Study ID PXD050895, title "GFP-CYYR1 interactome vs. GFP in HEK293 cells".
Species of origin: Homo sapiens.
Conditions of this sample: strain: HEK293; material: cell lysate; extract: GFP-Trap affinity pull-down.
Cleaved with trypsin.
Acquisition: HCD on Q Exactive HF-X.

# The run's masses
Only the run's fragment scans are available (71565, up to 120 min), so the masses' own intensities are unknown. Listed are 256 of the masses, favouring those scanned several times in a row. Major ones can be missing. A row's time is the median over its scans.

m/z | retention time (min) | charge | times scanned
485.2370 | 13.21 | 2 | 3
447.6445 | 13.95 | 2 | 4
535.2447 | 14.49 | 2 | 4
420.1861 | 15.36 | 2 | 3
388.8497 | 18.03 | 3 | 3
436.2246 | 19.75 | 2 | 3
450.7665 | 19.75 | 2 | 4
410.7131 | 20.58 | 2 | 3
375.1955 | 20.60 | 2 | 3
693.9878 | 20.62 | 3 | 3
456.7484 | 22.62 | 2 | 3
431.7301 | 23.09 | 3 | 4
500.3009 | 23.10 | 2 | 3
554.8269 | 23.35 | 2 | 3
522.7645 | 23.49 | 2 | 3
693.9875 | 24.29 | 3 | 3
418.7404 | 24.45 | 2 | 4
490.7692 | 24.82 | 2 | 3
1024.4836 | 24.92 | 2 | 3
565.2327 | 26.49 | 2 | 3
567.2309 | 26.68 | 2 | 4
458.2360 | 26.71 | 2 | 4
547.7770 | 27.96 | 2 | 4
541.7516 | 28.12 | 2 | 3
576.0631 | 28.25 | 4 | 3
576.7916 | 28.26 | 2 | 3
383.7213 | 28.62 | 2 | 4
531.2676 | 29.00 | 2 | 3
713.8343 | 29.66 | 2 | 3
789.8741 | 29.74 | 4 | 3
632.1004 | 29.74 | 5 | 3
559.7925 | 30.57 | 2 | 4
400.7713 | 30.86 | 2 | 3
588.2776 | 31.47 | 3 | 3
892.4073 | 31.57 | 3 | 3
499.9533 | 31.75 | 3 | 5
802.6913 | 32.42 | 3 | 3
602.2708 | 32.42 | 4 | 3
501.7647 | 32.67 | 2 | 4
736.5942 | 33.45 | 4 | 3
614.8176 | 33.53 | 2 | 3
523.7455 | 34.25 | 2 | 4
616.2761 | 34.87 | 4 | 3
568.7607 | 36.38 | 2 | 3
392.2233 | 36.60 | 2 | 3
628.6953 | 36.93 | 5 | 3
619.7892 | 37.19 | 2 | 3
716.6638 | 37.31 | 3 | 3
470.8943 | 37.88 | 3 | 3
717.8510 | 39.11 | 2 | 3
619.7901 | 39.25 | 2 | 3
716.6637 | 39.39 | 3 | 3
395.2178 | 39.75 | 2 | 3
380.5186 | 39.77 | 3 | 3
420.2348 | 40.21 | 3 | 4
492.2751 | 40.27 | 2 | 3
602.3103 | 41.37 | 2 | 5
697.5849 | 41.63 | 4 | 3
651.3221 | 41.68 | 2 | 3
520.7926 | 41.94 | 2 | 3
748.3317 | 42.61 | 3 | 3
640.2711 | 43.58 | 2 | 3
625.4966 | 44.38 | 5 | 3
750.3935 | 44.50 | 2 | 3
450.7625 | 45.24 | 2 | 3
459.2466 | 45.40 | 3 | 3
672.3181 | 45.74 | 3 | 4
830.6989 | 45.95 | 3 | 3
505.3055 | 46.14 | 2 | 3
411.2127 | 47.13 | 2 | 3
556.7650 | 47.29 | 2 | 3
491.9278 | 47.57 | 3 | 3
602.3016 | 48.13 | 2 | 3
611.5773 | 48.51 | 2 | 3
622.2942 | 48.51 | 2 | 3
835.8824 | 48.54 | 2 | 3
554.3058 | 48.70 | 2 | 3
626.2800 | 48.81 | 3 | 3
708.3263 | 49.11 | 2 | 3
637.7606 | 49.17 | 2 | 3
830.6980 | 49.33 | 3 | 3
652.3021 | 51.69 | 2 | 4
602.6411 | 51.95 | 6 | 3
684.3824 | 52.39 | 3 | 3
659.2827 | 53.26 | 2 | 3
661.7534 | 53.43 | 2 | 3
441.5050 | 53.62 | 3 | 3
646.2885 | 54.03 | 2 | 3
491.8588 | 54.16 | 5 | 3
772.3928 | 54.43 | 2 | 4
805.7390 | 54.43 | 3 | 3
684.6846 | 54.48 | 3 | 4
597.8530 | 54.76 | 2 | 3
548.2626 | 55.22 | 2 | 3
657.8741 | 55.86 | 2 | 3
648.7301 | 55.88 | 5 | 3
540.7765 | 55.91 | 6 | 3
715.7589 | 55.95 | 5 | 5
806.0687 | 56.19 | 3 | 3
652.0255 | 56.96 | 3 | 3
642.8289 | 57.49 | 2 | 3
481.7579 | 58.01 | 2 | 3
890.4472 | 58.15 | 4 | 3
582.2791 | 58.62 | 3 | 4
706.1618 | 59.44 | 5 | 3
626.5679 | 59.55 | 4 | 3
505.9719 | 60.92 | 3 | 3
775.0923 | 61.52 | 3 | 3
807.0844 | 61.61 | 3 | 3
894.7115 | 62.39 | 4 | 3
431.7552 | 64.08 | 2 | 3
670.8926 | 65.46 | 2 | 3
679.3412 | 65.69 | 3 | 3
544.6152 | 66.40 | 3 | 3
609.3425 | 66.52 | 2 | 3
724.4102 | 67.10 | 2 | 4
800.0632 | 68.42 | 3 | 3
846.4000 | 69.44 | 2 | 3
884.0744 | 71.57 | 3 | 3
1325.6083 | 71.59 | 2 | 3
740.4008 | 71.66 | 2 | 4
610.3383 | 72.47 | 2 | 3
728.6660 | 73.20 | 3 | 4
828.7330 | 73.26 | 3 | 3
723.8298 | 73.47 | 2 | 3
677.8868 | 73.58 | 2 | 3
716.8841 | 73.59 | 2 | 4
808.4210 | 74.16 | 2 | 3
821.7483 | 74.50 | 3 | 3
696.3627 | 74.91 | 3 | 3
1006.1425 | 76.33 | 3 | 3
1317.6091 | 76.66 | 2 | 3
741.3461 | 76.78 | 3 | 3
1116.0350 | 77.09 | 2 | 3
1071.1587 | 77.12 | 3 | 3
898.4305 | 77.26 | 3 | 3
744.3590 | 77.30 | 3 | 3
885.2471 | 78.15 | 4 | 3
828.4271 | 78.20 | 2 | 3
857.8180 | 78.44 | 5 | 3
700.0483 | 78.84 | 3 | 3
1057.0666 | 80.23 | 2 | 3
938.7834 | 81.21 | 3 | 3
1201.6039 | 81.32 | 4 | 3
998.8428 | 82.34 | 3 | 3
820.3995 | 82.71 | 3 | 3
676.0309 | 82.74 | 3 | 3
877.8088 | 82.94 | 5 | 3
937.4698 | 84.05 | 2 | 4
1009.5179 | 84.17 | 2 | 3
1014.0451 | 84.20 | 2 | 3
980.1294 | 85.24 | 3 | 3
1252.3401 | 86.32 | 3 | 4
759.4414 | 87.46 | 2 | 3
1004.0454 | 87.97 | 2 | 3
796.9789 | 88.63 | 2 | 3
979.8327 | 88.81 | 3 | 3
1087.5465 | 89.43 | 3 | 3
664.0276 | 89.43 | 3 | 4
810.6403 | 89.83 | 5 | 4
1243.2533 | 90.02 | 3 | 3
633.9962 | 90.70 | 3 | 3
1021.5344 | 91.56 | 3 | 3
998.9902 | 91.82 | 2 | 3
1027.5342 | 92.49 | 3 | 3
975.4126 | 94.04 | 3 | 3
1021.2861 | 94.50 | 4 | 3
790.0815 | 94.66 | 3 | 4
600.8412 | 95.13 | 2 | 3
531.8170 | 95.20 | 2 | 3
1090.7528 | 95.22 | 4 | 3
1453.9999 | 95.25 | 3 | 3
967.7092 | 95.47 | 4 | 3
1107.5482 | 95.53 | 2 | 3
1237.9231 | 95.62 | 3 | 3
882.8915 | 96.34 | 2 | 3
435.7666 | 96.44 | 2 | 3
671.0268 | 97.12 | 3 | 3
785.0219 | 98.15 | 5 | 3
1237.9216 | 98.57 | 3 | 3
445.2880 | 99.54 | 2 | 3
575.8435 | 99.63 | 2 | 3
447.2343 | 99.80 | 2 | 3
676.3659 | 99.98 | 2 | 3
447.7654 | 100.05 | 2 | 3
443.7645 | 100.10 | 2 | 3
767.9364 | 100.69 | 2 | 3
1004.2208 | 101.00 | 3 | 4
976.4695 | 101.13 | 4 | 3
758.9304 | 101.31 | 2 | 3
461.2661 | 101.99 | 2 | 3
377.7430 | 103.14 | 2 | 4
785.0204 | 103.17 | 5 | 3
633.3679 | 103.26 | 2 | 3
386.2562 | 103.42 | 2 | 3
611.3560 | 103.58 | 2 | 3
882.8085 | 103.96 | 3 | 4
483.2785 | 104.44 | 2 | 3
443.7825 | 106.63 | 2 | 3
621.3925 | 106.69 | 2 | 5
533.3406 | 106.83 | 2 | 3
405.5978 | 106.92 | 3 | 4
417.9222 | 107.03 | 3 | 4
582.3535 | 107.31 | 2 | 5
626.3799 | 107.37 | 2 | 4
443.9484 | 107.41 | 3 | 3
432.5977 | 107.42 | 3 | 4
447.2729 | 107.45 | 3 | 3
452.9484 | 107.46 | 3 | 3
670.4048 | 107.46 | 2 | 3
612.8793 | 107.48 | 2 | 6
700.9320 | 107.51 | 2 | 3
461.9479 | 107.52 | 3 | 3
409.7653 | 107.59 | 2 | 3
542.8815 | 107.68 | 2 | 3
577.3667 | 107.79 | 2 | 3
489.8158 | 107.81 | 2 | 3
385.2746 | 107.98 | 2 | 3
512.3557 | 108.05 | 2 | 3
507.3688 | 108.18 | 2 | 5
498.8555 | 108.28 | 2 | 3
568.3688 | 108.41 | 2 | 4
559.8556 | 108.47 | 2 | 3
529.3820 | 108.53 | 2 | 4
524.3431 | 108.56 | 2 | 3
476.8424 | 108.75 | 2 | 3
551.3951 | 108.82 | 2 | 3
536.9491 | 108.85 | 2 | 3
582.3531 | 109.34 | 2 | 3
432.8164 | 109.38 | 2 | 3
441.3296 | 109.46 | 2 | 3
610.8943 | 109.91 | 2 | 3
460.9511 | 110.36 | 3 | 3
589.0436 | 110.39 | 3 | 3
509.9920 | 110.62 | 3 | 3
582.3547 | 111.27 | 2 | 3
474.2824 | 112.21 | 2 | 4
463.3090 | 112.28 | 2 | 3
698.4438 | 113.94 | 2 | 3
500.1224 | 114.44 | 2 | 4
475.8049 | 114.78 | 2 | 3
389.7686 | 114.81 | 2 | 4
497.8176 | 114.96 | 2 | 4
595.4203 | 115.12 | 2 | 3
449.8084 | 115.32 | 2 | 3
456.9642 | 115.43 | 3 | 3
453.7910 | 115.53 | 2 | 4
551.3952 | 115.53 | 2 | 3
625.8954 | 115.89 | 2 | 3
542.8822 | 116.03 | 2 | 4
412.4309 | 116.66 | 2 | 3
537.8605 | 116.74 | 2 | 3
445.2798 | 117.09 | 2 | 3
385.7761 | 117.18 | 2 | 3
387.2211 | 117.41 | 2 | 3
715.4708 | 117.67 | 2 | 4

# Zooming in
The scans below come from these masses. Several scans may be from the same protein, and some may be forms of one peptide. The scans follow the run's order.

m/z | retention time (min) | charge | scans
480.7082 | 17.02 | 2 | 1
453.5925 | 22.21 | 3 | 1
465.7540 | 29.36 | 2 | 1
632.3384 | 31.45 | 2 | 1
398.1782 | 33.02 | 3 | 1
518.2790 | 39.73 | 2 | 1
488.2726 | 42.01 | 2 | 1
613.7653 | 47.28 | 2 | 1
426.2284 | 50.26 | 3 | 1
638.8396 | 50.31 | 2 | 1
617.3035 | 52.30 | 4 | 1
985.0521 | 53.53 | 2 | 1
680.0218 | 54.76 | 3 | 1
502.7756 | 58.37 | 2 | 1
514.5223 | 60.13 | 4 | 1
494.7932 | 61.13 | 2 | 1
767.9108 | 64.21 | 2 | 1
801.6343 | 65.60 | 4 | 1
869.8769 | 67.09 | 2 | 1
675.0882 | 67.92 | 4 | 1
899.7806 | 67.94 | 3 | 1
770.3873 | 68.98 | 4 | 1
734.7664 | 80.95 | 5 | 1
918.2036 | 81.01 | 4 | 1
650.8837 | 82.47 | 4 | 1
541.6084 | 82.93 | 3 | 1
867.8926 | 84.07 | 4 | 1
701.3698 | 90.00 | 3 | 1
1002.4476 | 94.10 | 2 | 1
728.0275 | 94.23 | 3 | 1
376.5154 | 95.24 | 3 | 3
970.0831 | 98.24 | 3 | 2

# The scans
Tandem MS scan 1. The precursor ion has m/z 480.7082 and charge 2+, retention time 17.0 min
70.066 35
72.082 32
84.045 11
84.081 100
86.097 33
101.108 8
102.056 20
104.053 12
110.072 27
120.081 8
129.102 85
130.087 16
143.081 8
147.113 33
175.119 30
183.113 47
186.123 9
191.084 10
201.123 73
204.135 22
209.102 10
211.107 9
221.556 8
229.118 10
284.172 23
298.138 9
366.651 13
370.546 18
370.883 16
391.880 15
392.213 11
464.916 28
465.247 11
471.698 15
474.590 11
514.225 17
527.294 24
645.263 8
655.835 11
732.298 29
Annotated peaks: 147.113 (y1 +K) | 284.172 (y2 +H) | 514.225 (y4 +DD) | 645.263 (y5 +M) | 732.298 (y6 +S) | 366.651 (y6^2+) | 229.118 (b2 +EV) | 129.102 (y1-18) | 130.087 (y1-17) | 211.107 (b2-18) | 298.138 (b3-18) | 102.056 (a1) | 201.123 (a2) | 471.698 (precursor-18^2+) | 72.082 (immonium V) | 84.045 (immonium E-18) | 84.081 (immonium K-17) | 101.108 (immonium K) | 104.053 (immonium M) | 110.072 (immonium H)
Sequence: EVSMDDHK, fairly confident

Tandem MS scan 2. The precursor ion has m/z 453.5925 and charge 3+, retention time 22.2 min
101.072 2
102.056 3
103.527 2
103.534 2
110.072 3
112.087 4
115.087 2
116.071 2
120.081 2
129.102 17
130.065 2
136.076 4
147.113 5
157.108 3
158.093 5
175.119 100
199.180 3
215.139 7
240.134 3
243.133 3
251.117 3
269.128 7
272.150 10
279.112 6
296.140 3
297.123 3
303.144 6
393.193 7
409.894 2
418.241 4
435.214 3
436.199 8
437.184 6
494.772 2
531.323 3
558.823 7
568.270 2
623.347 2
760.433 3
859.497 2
Annotated peaks: 175.119 (y1 +R) | 418.241 (y3 +KD) | 531.323 (y4 +I) | 760.433 (y6 +TQ) | 859.497 (y7 +V) | 494.772 (y8^2+ +E) | 558.823 (y9^2+ +K) | 623.347 (y10^2+ +E) | 243.133 (b2 +LE) | 157.108 (y1-18) | 158.093 (y1-17) | 215.139 (a2) | 101.072 (immonium Q) | 102.056 (immonium E) | 112.087 (immonium R-17)
Sequence: LEKEVTQIKDR, confident

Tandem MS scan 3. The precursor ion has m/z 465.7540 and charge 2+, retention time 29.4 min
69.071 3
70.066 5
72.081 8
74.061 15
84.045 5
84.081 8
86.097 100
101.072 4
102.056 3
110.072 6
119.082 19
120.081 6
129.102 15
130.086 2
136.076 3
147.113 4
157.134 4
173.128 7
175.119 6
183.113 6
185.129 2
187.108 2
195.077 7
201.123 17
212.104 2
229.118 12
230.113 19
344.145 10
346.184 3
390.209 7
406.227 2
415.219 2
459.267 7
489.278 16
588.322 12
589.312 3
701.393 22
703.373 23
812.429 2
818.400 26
Annotated peaks: 175.119 (y1 +R) | 346.184 (y3 +NG) | 459.267 (y4 +I) | 701.393 (y6 +LE) | 230.113 (b2 +TQ) | 812.429 (y7-17) | 406.227 (y7-18^2+) | 212.104 (b2-18) | 74.061 (a1) | 84.045 (immonium E-18) | 86.097 (immonium L/I) | 101.072 (immonium Q) | 102.056 (immonium E)
Sequence: TQLEINGR, confident
Likely also present: IDDVVNTR [z=2] - 229.118 (b2) | 344.145 (b3) | 390.209 (y3) | 489.278 (y4) | 703.373 (y6) | 818.400 (y7)

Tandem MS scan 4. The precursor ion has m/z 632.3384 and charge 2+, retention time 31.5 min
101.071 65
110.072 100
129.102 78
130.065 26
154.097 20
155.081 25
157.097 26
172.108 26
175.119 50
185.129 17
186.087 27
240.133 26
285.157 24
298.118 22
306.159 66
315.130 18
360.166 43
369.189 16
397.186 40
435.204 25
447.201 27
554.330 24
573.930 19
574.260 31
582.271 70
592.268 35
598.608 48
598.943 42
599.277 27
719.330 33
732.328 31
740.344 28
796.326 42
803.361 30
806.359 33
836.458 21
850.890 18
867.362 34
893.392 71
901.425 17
Annotated peaks: 554.330 (y6) | 836.458 (y9 +PAN) | 185.129 (b2 +IA) | 129.102 (y1-18)
Sequence: IAENPANPPVGGK, leaning

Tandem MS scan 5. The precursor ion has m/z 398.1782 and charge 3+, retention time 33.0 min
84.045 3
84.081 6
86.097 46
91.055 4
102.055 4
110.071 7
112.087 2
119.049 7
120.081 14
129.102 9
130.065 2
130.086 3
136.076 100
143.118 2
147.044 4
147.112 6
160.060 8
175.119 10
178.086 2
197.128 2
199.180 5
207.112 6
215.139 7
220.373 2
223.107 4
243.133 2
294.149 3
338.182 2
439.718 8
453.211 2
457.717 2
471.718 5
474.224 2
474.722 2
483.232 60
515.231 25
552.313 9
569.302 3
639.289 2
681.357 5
Annotated peaks: -
Sequence: unknown

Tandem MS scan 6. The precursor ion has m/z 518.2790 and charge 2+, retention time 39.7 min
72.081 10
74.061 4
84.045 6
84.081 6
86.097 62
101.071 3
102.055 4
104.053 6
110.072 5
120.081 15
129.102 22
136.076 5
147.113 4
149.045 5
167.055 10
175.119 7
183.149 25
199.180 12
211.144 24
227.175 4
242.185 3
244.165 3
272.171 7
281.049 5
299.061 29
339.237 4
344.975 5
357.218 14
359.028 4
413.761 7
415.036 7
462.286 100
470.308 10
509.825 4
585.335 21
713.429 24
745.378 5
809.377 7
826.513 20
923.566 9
Annotated peaks: 175.119 (y1 +R) | 809.377 (y7) | 227.175 (b2 +IL) | 199.180 (a2) | 74.061 (immonium T) | 84.045 (immonium E-18) | 86.097 (immonium L/I) | 102.055 (immonium E) | 104.053 (immonium M)
Sequence: ILGETSLM[Oxidation]R, fairly confident
Likely also present: IPLKDVVPR [z=2] - 211.144 (b2) | 272.171 (y2) | 470.308 (y4) | 585.335 (y5) | 713.429 (y6) | 826.513 (y7) | 923.566 (y8)

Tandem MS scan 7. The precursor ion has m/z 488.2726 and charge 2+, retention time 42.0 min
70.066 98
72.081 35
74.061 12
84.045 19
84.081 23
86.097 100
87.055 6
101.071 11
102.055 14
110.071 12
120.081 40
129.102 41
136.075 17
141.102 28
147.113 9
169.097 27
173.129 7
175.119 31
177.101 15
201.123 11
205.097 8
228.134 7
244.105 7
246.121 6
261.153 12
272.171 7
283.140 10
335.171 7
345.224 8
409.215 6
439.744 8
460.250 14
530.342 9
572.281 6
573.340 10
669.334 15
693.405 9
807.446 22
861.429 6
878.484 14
Annotated peaks: 175.119 (y1 +R) | 530.342 (y4 +VQK) | 693.405 (y5 +Y) | 807.446 (y6 +N) | 878.484 (y7 +A) | 439.744 (y7^2+) | 169.097 (b2 +PA) | 283.140 (b3 +N) | 141.102 (a2) | 228.134 (internal-VQ) | 70.066 (immonium P) | 72.081 (immonium V) | 84.045 (immonium Q-17) | 84.081 (immonium K-17) | 87.055 (immonium N) | 101.071 (immonium Q) | 136.075 (immonium Y)
Sequence: PANYVQKR, confident

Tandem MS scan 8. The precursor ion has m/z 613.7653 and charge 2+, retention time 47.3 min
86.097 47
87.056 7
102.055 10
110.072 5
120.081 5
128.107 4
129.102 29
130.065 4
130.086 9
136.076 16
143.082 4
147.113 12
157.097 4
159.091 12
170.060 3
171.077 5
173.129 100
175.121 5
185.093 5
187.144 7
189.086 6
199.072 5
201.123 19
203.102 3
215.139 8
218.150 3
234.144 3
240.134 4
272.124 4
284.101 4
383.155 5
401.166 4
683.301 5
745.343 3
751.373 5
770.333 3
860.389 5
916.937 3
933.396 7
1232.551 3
Annotated peaks: 147.113 (y1 +K) | 234.144 (y2 +S) | 683.301 (y6) | 129.102 (y1-18) | 130.086 (y1-17) | 284.101 (b2-17) | 87.056 (immonium N) | 136.076 (immonium Y) | 159.091 (immonium W)
Sequence: WNGWGYNDSK, fairly confident

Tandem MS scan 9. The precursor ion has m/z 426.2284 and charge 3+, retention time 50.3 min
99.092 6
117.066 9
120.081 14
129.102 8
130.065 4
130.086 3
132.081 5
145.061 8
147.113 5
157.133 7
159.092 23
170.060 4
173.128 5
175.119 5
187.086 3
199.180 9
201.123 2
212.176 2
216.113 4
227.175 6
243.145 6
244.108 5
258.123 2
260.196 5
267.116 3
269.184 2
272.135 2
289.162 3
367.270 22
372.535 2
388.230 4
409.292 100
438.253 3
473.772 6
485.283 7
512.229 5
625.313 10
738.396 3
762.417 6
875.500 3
Annotated peaks: 147.113 (y1 +K) | 260.196 (y2 +L) | 762.417 (y6) | 875.500 (y7 +L) | 438.253 (y7^2+) | 473.772 (y8^2+ +A) | 145.061 (b2 +SG) | 129.102 (y1-18) | 130.086 (y1-17) | 117.066 (a2) | 159.092 (immonium W)
Sequence: SGWALNMKELK, confident

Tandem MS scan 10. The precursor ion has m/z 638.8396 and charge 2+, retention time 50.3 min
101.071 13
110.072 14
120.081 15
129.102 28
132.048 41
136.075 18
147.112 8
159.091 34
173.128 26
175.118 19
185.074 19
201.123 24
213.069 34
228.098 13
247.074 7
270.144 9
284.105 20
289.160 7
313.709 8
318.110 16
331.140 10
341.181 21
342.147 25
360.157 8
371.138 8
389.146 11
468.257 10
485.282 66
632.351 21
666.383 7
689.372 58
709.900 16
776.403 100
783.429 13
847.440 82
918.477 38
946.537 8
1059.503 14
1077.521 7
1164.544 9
Annotated peaks: 147.112 (y1 +K) | 946.537 (y8) | 331.140 (b3 +SGW) | 129.102 (y1-18) | 159.091 (immonium W)
Sequence: SGWALNMKELK, tentative

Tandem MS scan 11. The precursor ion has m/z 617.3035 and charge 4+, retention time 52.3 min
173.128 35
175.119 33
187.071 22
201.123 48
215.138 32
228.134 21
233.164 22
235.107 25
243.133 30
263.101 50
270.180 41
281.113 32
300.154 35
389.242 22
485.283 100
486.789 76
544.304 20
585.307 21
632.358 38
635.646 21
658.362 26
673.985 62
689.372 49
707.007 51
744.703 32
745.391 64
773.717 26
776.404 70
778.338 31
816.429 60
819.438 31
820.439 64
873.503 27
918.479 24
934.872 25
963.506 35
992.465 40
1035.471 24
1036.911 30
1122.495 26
Annotated peaks: -
Sequence: unassigned

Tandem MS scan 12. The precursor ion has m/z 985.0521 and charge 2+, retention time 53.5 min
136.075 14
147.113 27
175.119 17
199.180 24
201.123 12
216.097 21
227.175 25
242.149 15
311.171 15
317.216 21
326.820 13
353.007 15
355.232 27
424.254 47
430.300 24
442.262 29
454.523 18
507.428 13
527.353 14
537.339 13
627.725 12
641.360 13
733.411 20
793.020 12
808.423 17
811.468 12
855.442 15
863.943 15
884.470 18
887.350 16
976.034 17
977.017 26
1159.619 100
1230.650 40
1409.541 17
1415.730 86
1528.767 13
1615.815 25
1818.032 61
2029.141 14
Annotated peaks: 147.113 (y1 +K) | 317.216 (y3 +GL) | 430.300 (y4 +L) | 227.175 (b2 +LL) | 641.360 (b5 +REE) | 884.470 (b7 +KD) | 855.442 (b15^2+) | 199.180 (a2) | 976.034 (precursor-18^2+)
Sequence: LLREEKDELGEQVLGLK, fairly confident

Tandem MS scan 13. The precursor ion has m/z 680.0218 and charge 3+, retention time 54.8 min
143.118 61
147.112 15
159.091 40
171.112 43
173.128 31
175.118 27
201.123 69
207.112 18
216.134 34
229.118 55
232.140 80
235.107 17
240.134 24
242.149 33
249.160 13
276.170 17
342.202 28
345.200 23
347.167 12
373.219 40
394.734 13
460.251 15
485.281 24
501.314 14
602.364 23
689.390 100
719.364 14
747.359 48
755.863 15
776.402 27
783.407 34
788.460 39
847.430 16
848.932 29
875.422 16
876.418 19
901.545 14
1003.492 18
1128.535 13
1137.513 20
Annotated peaks: 175.118 (y1 +R) | 276.170 (y2 +T) | 373.219 (y3 +P) | 501.314 (y4 +K) | 602.364 (y5 +T) | 689.390 (y6 +S) | 345.200 (y6^2+) | 788.460 (y7 +V) | 394.734 (y7^2+) | 901.545 (y8 +L) | 719.364 (y12^2+) | 783.407 (y13^2+ +K) | 848.932 (y14^2+ +M) | 229.118 (b2 +DL) | 342.202 (b3 +I) | 1137.513 (b9) | 201.123 (a2)
Sequence: DLIMKEDYELVSTKPTR, confident

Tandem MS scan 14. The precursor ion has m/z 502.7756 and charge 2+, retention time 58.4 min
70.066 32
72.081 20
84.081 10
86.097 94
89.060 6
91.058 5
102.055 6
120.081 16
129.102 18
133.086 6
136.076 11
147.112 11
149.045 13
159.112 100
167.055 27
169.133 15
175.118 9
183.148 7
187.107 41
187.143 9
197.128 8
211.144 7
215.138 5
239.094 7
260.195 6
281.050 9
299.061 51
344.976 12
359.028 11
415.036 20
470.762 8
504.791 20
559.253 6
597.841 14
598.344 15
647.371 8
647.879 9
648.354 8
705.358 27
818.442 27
Annotated peaks: 147.112 (y1 +K) | 260.195 (y2 +L) | 705.358 (y7) | 818.442 (y8 +L) | 187.107 (b2 +SV) | 129.102 (y1-18) | 159.112 (a2) | 72.081 (immonium V) | 84.081 (immonium K-17) | 86.097 (immonium L/I)
Sequence: SVLGGDCLLK, fairly confident

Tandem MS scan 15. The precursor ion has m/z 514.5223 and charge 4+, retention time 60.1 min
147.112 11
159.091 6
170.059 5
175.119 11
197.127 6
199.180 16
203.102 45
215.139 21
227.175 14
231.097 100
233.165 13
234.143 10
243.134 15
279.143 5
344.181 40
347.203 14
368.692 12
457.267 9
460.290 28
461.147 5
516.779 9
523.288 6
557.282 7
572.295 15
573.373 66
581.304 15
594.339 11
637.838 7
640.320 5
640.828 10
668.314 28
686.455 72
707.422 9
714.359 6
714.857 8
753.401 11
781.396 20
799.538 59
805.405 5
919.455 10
Annotated peaks: 147.112 (y1 +K) | 234.143 (y2 +S) | 805.405 (y7) | 919.455 (y8 +N) | 516.779 (y9^2+ +I) | 581.304 (y10^2+ +E) | 637.838 (y11^2+ +I) | 668.314 (b5) | 781.396 (b6 +L) | 572.295 (y10-18^2+) | 640.320 (a5) | 753.401 (a6)
Sequence: YRYGQLIEINSHSLFSK, confident
Likely also present: TEIIILATR [z=2] - 175.119 (y1) | 231.097 (b2) | 344.181 (b3) | 347.203 (y3) | 457.267 (b4) | 573.373 (y5) | 686.455 (y6) | 799.538 (y7)

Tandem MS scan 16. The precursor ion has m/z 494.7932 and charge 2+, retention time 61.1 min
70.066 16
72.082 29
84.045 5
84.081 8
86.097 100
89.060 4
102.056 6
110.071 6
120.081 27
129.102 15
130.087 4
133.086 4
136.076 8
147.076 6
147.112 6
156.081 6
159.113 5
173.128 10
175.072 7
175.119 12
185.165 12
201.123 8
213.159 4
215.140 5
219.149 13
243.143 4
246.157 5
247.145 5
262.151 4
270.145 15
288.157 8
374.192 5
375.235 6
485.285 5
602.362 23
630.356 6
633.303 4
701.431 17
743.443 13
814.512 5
Annotated peaks: 175.119 (y1 +R) | 262.151 (y2 +S) | 375.235 (y3 +L) | 602.362 (y5 +NL) | 701.431 (y6 +V) | 814.512 (y7 +L) | 175.072 (b2 +SS) | 288.157 (b3 +L) | 270.145 (b3-18) | 147.076 (a2) | 173.128 (internal-SL-28) | 185.165 (internal-LV-28) | 201.123 (internal-SL) | 213.159 (internal-LV) | 72.082 (immonium V) | 86.097 (immonium L/I)
Sequence: SSLVNLLSR, confident

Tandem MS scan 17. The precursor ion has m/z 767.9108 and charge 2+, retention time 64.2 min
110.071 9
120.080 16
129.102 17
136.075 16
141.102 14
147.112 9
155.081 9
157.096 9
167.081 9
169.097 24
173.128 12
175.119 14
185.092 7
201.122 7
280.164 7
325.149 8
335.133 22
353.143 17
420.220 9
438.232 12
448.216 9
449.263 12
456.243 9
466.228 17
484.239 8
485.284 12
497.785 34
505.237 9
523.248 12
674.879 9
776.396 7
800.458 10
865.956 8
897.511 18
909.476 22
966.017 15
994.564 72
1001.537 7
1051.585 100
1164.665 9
Annotated peaks: 175.119 (y1 +R) | 800.458 (y8) | 897.511 (y9 +P) | 449.263 (y9^2+) | 994.564 (y10 +P) | 497.785 (y10^2+) | 1051.585 (y11 +G) | 1164.665 (y12 +L) | 674.879 (y14^2+ +PS) | 484.239 (b5) | 353.143 (b4-18) | 466.228 (b5-18) | 523.248 (b6-18) | 456.243 (a5) | 155.081 (internal-GP) | 157.096 (internal-PS-28) | 167.081 (internal-PS-18) | 173.128 (internal-SL-28) | 185.092 (internal-PS) | 201.122 (internal-SL)
Sequence: EGPSLGPPPVASALSR, fairly confident

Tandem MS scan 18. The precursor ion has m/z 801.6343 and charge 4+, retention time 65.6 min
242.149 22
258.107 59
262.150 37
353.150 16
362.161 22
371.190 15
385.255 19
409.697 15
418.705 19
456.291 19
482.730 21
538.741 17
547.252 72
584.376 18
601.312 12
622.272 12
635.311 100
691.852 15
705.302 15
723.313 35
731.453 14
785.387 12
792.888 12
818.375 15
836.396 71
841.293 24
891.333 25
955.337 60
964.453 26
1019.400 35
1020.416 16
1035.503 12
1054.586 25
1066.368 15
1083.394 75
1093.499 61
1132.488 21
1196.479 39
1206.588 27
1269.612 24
Annotated peaks: 262.150 (y2 +SR) | 785.387 (y7) | 1269.612 (y12) | 635.311 (y12^2+) | 691.852 (y13^2+ +I) | 584.376 (b6)
Sequence: KASALLFSSDEEDQWNIPASQTHLASDSR, tentative

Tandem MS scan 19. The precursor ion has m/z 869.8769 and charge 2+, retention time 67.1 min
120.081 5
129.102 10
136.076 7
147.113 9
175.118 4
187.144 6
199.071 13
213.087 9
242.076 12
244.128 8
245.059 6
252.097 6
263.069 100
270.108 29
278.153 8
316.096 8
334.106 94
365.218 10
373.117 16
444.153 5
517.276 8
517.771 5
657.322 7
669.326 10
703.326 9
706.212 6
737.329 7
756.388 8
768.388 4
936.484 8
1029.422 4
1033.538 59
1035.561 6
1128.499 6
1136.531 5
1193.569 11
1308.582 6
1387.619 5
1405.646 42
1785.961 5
Annotated peaks: 147.113 (y1 +K) | 278.153 (y2 +M) | 669.326 (y5 +YEV) | 768.388 (y6 +V) | 936.484 (y8 +PA) | 1033.538 (y9 +P) | 517.276 (y9^2+) | 1193.569 (y11 +GC) | 1308.582 (y12 +D) | 1405.646 (y13 +P) | 703.326 (y13^2+) | 263.069 (b2 +M[Oxidation]D) | 334.106 (b3 +A) | 706.212 (b7) | 129.102 (y1-18) | 1387.619 (y13-18) | 199.071 (b2-64) | 245.059 (b2-18) | 270.108 (b3-64) | 316.096 (b3-18) | 213.087 (internal-PD) | 365.218 (internal-PPAV) | 373.117 (internal-PDGC) | 657.322 (internal-PPAVYE) | 136.076 (immonium Y)
Sequence: M[Oxidation]DAPDGCPPAVYEVMK, confident

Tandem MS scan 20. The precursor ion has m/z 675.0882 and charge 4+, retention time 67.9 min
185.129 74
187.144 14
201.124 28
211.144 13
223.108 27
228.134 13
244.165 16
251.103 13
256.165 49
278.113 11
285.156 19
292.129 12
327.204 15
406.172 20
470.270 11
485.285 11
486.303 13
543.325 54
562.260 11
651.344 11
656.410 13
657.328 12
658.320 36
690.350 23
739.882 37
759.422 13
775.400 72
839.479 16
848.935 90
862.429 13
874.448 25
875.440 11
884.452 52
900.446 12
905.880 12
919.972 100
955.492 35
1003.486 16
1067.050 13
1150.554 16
Annotated peaks: 244.165 (y2 +PK) | 486.303 (y5 +GGK) | 543.325 (y6 +G) | 656.410 (y7 +L) | 759.422 (y8 +C) | 874.448 (y9 +D) | 1003.486 (y10 +E) | 1150.554 (y11 +F) | 1067.050 (y19^2+) | 201.124 (b2 +IS) | 900.446 (b8-17) | 228.134 (internal-LGG) | 285.156 (internal-LGGG)
Sequence: ISYSNPVRQPLYEFEDCLGGGKPK, fairly confident

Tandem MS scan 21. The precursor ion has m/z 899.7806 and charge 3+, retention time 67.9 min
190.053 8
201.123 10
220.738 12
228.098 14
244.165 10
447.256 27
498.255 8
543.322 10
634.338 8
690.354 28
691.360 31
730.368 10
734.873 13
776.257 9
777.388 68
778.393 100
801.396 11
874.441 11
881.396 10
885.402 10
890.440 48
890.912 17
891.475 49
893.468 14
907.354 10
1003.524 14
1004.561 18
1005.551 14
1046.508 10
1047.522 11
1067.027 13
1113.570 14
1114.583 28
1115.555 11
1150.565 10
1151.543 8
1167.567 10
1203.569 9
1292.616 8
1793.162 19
Same neutral mass as scan 20, in a different charge state and at about the same time. Recurring here: that scan's b2, y2, y6, y9, y11 and y19^2+.
Annotated peaks: 244.165 (y2 +PK) | 543.322 (y6) | 874.441 (y9 +DCL) | 1150.565 (y11 +FE) | 1067.027 (y19^2+) | 1167.567 (y21^2+ +SN) | 1292.616 (y23^2+ +SY) | 201.123 (b2 +IS) | 1115.555 (y20-17^2+)
Sequence: ISYSNPVRQPLYEFEDCLGGGKPK, fairly confident

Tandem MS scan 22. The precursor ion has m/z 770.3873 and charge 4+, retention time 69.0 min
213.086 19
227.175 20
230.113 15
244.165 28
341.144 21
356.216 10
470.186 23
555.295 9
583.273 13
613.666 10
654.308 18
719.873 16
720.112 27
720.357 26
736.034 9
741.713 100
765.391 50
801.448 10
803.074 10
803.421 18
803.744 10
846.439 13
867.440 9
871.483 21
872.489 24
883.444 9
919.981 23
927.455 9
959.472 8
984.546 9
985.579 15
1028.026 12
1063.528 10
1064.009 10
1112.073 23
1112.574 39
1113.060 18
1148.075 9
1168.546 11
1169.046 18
Annotated peaks: 801.448 (y6) | 919.981 (y14^2+) | 613.666 (y14^3+) | 1028.026 (y16^2+ +SE) | 1063.528 (y17^2+ +A) | 1112.073 (y18^2+ +P) | 741.713 (y18^3+) | 765.391 (y19^3+ +A) | 803.074 (y20^3+ +L) | 959.472 (y24^3+) | 719.873 (y11-18^2+) | 720.357 (y11-17^2+) | 341.144 (internal-PDQ) | 470.186 (internal-PDQE) | 583.273 (internal-PDQEL) | 654.308 (internal-PDQELA) | 1112.574 (y18^2+ iso1)
Sequence: TTPDQELAPASEPVWERPWSVEEIRR, fairly confident

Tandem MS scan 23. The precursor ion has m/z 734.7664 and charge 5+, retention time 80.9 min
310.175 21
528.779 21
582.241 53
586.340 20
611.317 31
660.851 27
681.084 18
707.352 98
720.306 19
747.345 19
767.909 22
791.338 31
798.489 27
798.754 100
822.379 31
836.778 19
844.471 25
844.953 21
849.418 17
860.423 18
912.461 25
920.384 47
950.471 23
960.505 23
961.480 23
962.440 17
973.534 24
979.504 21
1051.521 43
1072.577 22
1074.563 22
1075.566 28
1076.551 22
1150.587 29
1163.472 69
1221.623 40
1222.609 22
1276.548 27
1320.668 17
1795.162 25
Annotated peaks: 310.175 (y2 +YK) | 707.352 (y5 +PNW) | 822.379 (y6 +D) | 950.471 (y7 +K) | 1051.521 (y8 +T) | 1150.587 (y9 +V) | 1221.623 (y10 +A) | 611.317 (y10^2+) | 660.851 (y11^2+ +V) | 767.909 (y13^2+ +TI) | 1075.566 (y19^2+) | 798.754 (y21^3+ +PF) | 960.505 (y25^3+) | 720.306 (b6) | 791.338 (b7 +A) | 920.384 (b8 +E) | 1163.472 (b10 +QD) | 582.241 (b10^2+) | 1276.548 (b11 +L)
Sequence: YNFHGTAEQDLPFCKGDVLTIVAVTKDPNWYK, fairly confident

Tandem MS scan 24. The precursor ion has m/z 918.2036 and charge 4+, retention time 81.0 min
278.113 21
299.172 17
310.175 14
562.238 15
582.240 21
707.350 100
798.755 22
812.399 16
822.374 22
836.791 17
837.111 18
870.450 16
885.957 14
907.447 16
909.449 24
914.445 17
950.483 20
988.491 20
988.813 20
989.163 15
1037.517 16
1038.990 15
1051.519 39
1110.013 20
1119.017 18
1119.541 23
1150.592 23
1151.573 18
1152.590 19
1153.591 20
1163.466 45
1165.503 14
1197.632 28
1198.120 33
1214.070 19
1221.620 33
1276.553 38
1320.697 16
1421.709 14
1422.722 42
Same neutral mass as scan 23, at another charge and at about the same time. Shared peaks include that scan's y2, y5, y6, y7, y8, y9, y10 and y21^3+.
Annotated peaks: 310.175 (y2 +YK) | 707.350 (y5 +PNW) | 822.374 (y6 +D) | 950.483 (y7 +K) | 1051.519 (y8 +T) | 1150.592 (y9 +V) | 1221.620 (y10 +A) | 1320.697 (y11 +V) | 1197.632 (y21^2+) | 798.755 (y21^3+) | 278.113 (b2 +YN) | 562.238 (b4 +FH) | 1163.466 (b10) | 582.240 (b10^2+) | 1276.553 (b11 +L) | 1119.017 (b20^2+) | 907.447 (b25^3+) | 988.491 (b27^3+ +KD) | 1110.013 (b20-18^2+)
Sequence: YNFHGTAEQDLPFCKGDVLTIVAVTKDPNWYK, fairly confident

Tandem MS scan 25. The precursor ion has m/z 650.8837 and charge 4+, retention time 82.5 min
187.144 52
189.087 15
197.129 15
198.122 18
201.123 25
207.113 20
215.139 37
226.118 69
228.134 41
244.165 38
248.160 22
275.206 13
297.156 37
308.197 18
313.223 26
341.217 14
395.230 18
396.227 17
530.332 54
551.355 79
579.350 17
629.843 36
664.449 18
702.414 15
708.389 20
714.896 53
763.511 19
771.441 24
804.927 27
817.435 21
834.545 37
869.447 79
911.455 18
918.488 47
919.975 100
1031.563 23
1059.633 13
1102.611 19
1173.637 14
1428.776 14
Annotated peaks: 244.165 (y2 +PK) | 551.355 (y5 +PPL) | 763.511 (y7 +VL) | 834.545 (y8 +A) | 530.332 (y10^2+ +PQ) | 201.123 (b2 +SL) | 629.843 (b11^2+) | 1428.776 (b13 +LG) | 714.896 (b13^2+) | 771.441 (b14^2+ +I) | 297.156 (internal-PQA) | 308.197 (internal-LPP)
Sequence: SLKRPLEATFDLGIPQAVLPPLPK, fairly confident

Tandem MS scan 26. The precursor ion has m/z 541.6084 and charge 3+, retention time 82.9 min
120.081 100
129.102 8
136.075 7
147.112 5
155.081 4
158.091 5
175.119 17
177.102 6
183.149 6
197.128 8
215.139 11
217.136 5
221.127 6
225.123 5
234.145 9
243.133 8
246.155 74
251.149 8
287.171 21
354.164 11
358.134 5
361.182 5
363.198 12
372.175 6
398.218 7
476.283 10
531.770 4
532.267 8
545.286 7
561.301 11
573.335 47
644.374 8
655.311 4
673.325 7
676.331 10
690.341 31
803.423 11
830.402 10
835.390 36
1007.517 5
Annotated peaks: 147.112 (y1 +K) | 234.145 (y2 +S) | 561.301 (y5 +NNV) | 690.341 (y6 +E) | 803.423 (y7 +I) | 1007.517 (y9 +GF) | 243.133 (b2 +EL) | 372.175 (b3 +E) | 673.325 (b6 +MIG) | 129.102 (y1-18) | 225.123 (b2-18) | 354.164 (b3-18) | 655.311 (b6-18) | 215.139 (a2) | 358.134 (internal-ENN) | 120.081 (immonium F)
Sequence: ELEMIGFIENNVSK, confident

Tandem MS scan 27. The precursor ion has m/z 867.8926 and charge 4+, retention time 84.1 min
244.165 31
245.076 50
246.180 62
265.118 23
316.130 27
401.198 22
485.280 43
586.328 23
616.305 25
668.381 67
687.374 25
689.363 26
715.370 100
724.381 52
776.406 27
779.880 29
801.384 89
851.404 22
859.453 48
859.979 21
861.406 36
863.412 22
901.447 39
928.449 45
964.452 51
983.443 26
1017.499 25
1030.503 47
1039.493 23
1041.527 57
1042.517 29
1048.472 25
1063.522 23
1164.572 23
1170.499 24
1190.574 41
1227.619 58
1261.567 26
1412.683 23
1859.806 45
Annotated peaks: -
Sequence: unidentified

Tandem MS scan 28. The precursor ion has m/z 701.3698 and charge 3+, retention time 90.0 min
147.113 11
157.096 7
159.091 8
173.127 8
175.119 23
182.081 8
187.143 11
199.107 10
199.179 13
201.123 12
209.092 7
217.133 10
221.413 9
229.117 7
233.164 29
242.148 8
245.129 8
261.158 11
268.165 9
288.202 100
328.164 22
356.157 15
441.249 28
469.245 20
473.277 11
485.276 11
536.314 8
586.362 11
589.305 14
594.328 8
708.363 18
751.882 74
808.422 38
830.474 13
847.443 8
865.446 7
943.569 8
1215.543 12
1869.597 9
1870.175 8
Annotated peaks: 175.119 (y1 +R) | 288.202 (y2 +L) | 589.305 (y4 +WD) | 830.474 (y6 +KI) | 943.569 (y7 +L) | 536.314 (y9^2+ +GA) | 708.363 (y13^2+) | 751.882 (y14^2+ +S) | 808.422 (y15^2+ +L) | 209.092 (b2-18) | 356.157 (b3-18) | 469.245 (b4-18) | 199.107 (a2) | 173.127 (internal-LS-28) | 201.123 (internal-LS) | 217.133 (internal-PF-28) | 229.117 (internal-DL) | 233.164 (internal-FL-28) | 242.148 (internal-GAL) | 245.129 (internal-PF) | 261.158 (internal-FL) | 159.091 (immonium W)
Sequence: EPFLLSGGDDGALKIWDLR, confident

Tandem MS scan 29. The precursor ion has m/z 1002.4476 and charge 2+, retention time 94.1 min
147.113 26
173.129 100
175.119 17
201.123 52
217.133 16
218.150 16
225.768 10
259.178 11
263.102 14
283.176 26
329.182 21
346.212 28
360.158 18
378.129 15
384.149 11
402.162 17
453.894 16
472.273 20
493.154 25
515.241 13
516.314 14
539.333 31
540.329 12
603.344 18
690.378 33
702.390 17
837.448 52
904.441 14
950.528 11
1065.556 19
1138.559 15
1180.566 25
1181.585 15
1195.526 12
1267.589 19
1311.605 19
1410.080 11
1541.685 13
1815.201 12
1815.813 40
Annotated peaks: 147.113 (y1 +K) | 218.150 (y2 +A) | 346.212 (y3 +Q) | 516.314 (y5 +GI) | 603.344 (y6 +S) | 690.378 (y7 +S) | 837.448 (y8 +F) | 950.528 (y9 +I) | 1065.556 (y10 +D) | 1180.566 (y11 +D) | 1311.605 (y12 +M) | 1541.685 (y14 +DD) | 201.123 (b2 +SI) | 329.182 (y3-17) | 173.129 (a2) | 263.102 (internal-FD) | 378.129 (internal-FDD) | 493.154 (internal-FDDD)
Sequence: SIFDDDMDDIFSSGIQAK, confident

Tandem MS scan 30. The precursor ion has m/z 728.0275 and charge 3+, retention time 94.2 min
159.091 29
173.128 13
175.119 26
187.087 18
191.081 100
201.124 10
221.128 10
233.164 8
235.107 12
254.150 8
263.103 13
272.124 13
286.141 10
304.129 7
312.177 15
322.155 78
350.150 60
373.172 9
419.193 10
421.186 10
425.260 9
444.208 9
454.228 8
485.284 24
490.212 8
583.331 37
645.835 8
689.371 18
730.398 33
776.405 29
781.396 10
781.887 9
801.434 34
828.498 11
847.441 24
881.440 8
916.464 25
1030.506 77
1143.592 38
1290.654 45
Annotated peaks: 175.119 (y1 +R) | 776.405 (b6) | 847.441 (b7 +A) | 781.887 (b13-18^2+) | 201.124 (a2)
Sequence: DLRLYDAYVNRNSSHNSR picked at isotope +2, doubtful; else QVYDIAAKFGGLAAGEDN[Deamidated]GQR picked at isotope +1, doubtful; else QVYDIAAKFGGLAAGEDNGQR picked at isotope +2, doubtful

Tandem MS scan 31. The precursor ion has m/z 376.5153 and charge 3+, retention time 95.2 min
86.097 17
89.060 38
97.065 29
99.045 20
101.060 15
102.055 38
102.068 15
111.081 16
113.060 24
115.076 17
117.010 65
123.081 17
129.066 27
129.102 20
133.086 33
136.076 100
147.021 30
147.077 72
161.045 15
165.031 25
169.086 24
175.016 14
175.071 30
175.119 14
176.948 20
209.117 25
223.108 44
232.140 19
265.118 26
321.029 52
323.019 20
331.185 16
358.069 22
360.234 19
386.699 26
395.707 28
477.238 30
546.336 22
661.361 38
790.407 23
Annotated peaks: -
Sequence: no peptide assigned

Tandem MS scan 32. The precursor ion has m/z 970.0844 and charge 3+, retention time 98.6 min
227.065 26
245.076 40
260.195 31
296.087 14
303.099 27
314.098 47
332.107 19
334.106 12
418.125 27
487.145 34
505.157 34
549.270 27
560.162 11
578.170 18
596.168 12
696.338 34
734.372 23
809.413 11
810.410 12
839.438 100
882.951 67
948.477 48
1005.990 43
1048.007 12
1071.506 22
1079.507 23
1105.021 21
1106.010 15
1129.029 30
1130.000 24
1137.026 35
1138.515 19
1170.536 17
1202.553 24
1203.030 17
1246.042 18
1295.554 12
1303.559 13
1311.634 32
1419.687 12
Annotated peaks: 260.195 (y2 +LK) | 549.270 (y5 +GCE) | 696.338 (y6 +F) | 809.413 (y7 +L) | 1311.634 (y11) | 734.372 (y12^2+ +R) | 839.438 (y14^2+ +PL) | 882.951 (y15^2+ +S) | 948.477 (y16^2+ +M) | 1005.990 (y17^2+ +D) | 1079.507 (y18^2+ +M[Oxidation]) | 1137.026 (y19^2+ +D) | 1202.553 (y20^2+ +M) | 1246.042 (y21^2+ +S) | 1303.559 (y22^2+ +D) | 303.099 (b2 +[Acetyl]-ME) | 418.125 (b3 +D) | 505.157 (b4 +S) | 1105.021 (y19-64^2+) | 1170.536 (y20-64^2+) | 487.145 (b4-18) | 227.065 (internal-ED-18) | 245.076 (internal-ED) | 314.098 (internal-EDS-18) | 332.107 (internal-EDS) | 334.106 (internal-DSM) | 810.410 (y7 iso1)
Sequence: [Acetyl]-MEDSMDM[Oxidation]DMSPLRPQNYLFGCELK, leaning; else [Acetyl]-MEDSM[Oxidation]DMDMSPLRPQNYLFGCELK, doubtful
Localization is not certain.

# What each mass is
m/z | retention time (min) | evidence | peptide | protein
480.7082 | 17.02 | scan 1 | EVSMDDHK | ATP1A1
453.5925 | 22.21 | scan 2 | LEKEVTQIKDR | HAUS3
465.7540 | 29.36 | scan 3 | TQLEINGR | MBNL1 (or a close relative)
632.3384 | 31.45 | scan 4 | IAENPANPPVGGK (uncertain) | WASHC2A (or a close relative), if the peptide is right
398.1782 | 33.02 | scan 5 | no label | -
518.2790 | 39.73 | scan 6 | ILGETSLM[Oxidation]R | CHEK2
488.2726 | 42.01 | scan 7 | PANYVQKR | CSK
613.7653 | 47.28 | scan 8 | WNGWGYNDSK | AGPS
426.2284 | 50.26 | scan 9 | SGWALNMKELK | CSK
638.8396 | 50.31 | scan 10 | SGWALNMKELK (uncertain) | CSK, if the peptide is right
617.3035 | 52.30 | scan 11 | no label | -
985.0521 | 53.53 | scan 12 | LLREEKDELGEQVLGLK | RNF40
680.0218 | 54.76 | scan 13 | DLIMKEDYELVSTKPTR | RIPK2
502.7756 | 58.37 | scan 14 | SVLGGDCLLK | CSK
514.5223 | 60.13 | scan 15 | YRYGQLIEINSHSLFSK | TRIP13
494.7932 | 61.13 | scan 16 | SSLVNLLSR | GTPBP3
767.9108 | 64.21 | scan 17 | EGPSLGPPPVASALSR | RNF40
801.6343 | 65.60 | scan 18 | KASALLFSSDEEDQWNIPASQTHLASDSR (uncertain) | WASHC2A (or a close relative), if the peptide is right
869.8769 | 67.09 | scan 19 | M[Oxidation]DAPDGCPPAVYEVMK | CSK
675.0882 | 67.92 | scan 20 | ISYSNPVRQPLYEFEDCLGGGKPK | ATG7
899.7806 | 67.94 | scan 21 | ISYSNPVRQPLYEFEDCLGGGKPK | ATG7
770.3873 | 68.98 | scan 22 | TTPDQELAPASEPVWERPWSVEEIRR | WASHC2A
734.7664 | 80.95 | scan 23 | YNFHGTAEQDLPFCKGDVLTIVAVTKDPNWYK | CSK
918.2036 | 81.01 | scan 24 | YNFHGTAEQDLPFCKGDVLTIVAVTKDPNWYK | CSK
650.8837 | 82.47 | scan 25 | SLKRPLEATFDLGIPQAVLPPLPK | MBNL1
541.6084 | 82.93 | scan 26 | ELEMIGFIENNVSK | TRIP13
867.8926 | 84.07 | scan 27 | no label | -
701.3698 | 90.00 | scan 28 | EPFLLSGGDDGALKIWDLR | GRWD1
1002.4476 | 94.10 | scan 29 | SIFDDDMDDIFSSGIQAK | WASHC2A
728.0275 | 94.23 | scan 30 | DLRLYDAYVNRNSSHNSR picked at isotope +2 (only a guess) | -
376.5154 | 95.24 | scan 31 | no label | -
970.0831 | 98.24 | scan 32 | [Acetyl]-MEDSMDM[Oxidation]DMSPLRPQNYLFGCELK (site uncertain) | NPM1

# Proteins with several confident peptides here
- Scans 3 and 25: 2 peptides of Muscleblind-like protein 1 (MBNL1, Q9NR56). These scans cover residues 77-84 and 276-299 of its 388 residues. 1 of the peptides could also come from a close relative.
- Scans 7, 9, 14, 19, 23 and 24: 5 peptides of Tyrosine-protein kinase CSK (CSK, P41240). These scans cover residues 18-49, 61-68, 186-196, 284-293 and 405-420 of its 450 residues. Scan 10 may belong here too.
- Scans 12 and 17: 2 peptides of E3 ubiquitin-protein ligase BRE1B (RNF40, O75150). These scans cover residues 618-633 and 802-818 of its 1001 residues.
- Scans 15 and 26: 2 peptides of Pachytene checkpoint protein 2 homolog (TRIP13, Q15645). These scans cover residues 204-220 and 355-368 of its 432 residues.
- Scans 22 and 29: 2 peptides of WASH complex subunit 2A (WASHC2A, Q641Q2). These scans cover residues 5-30 and 1289-1306 of its 1341 residues. Scans 4 and 18 may belong here too.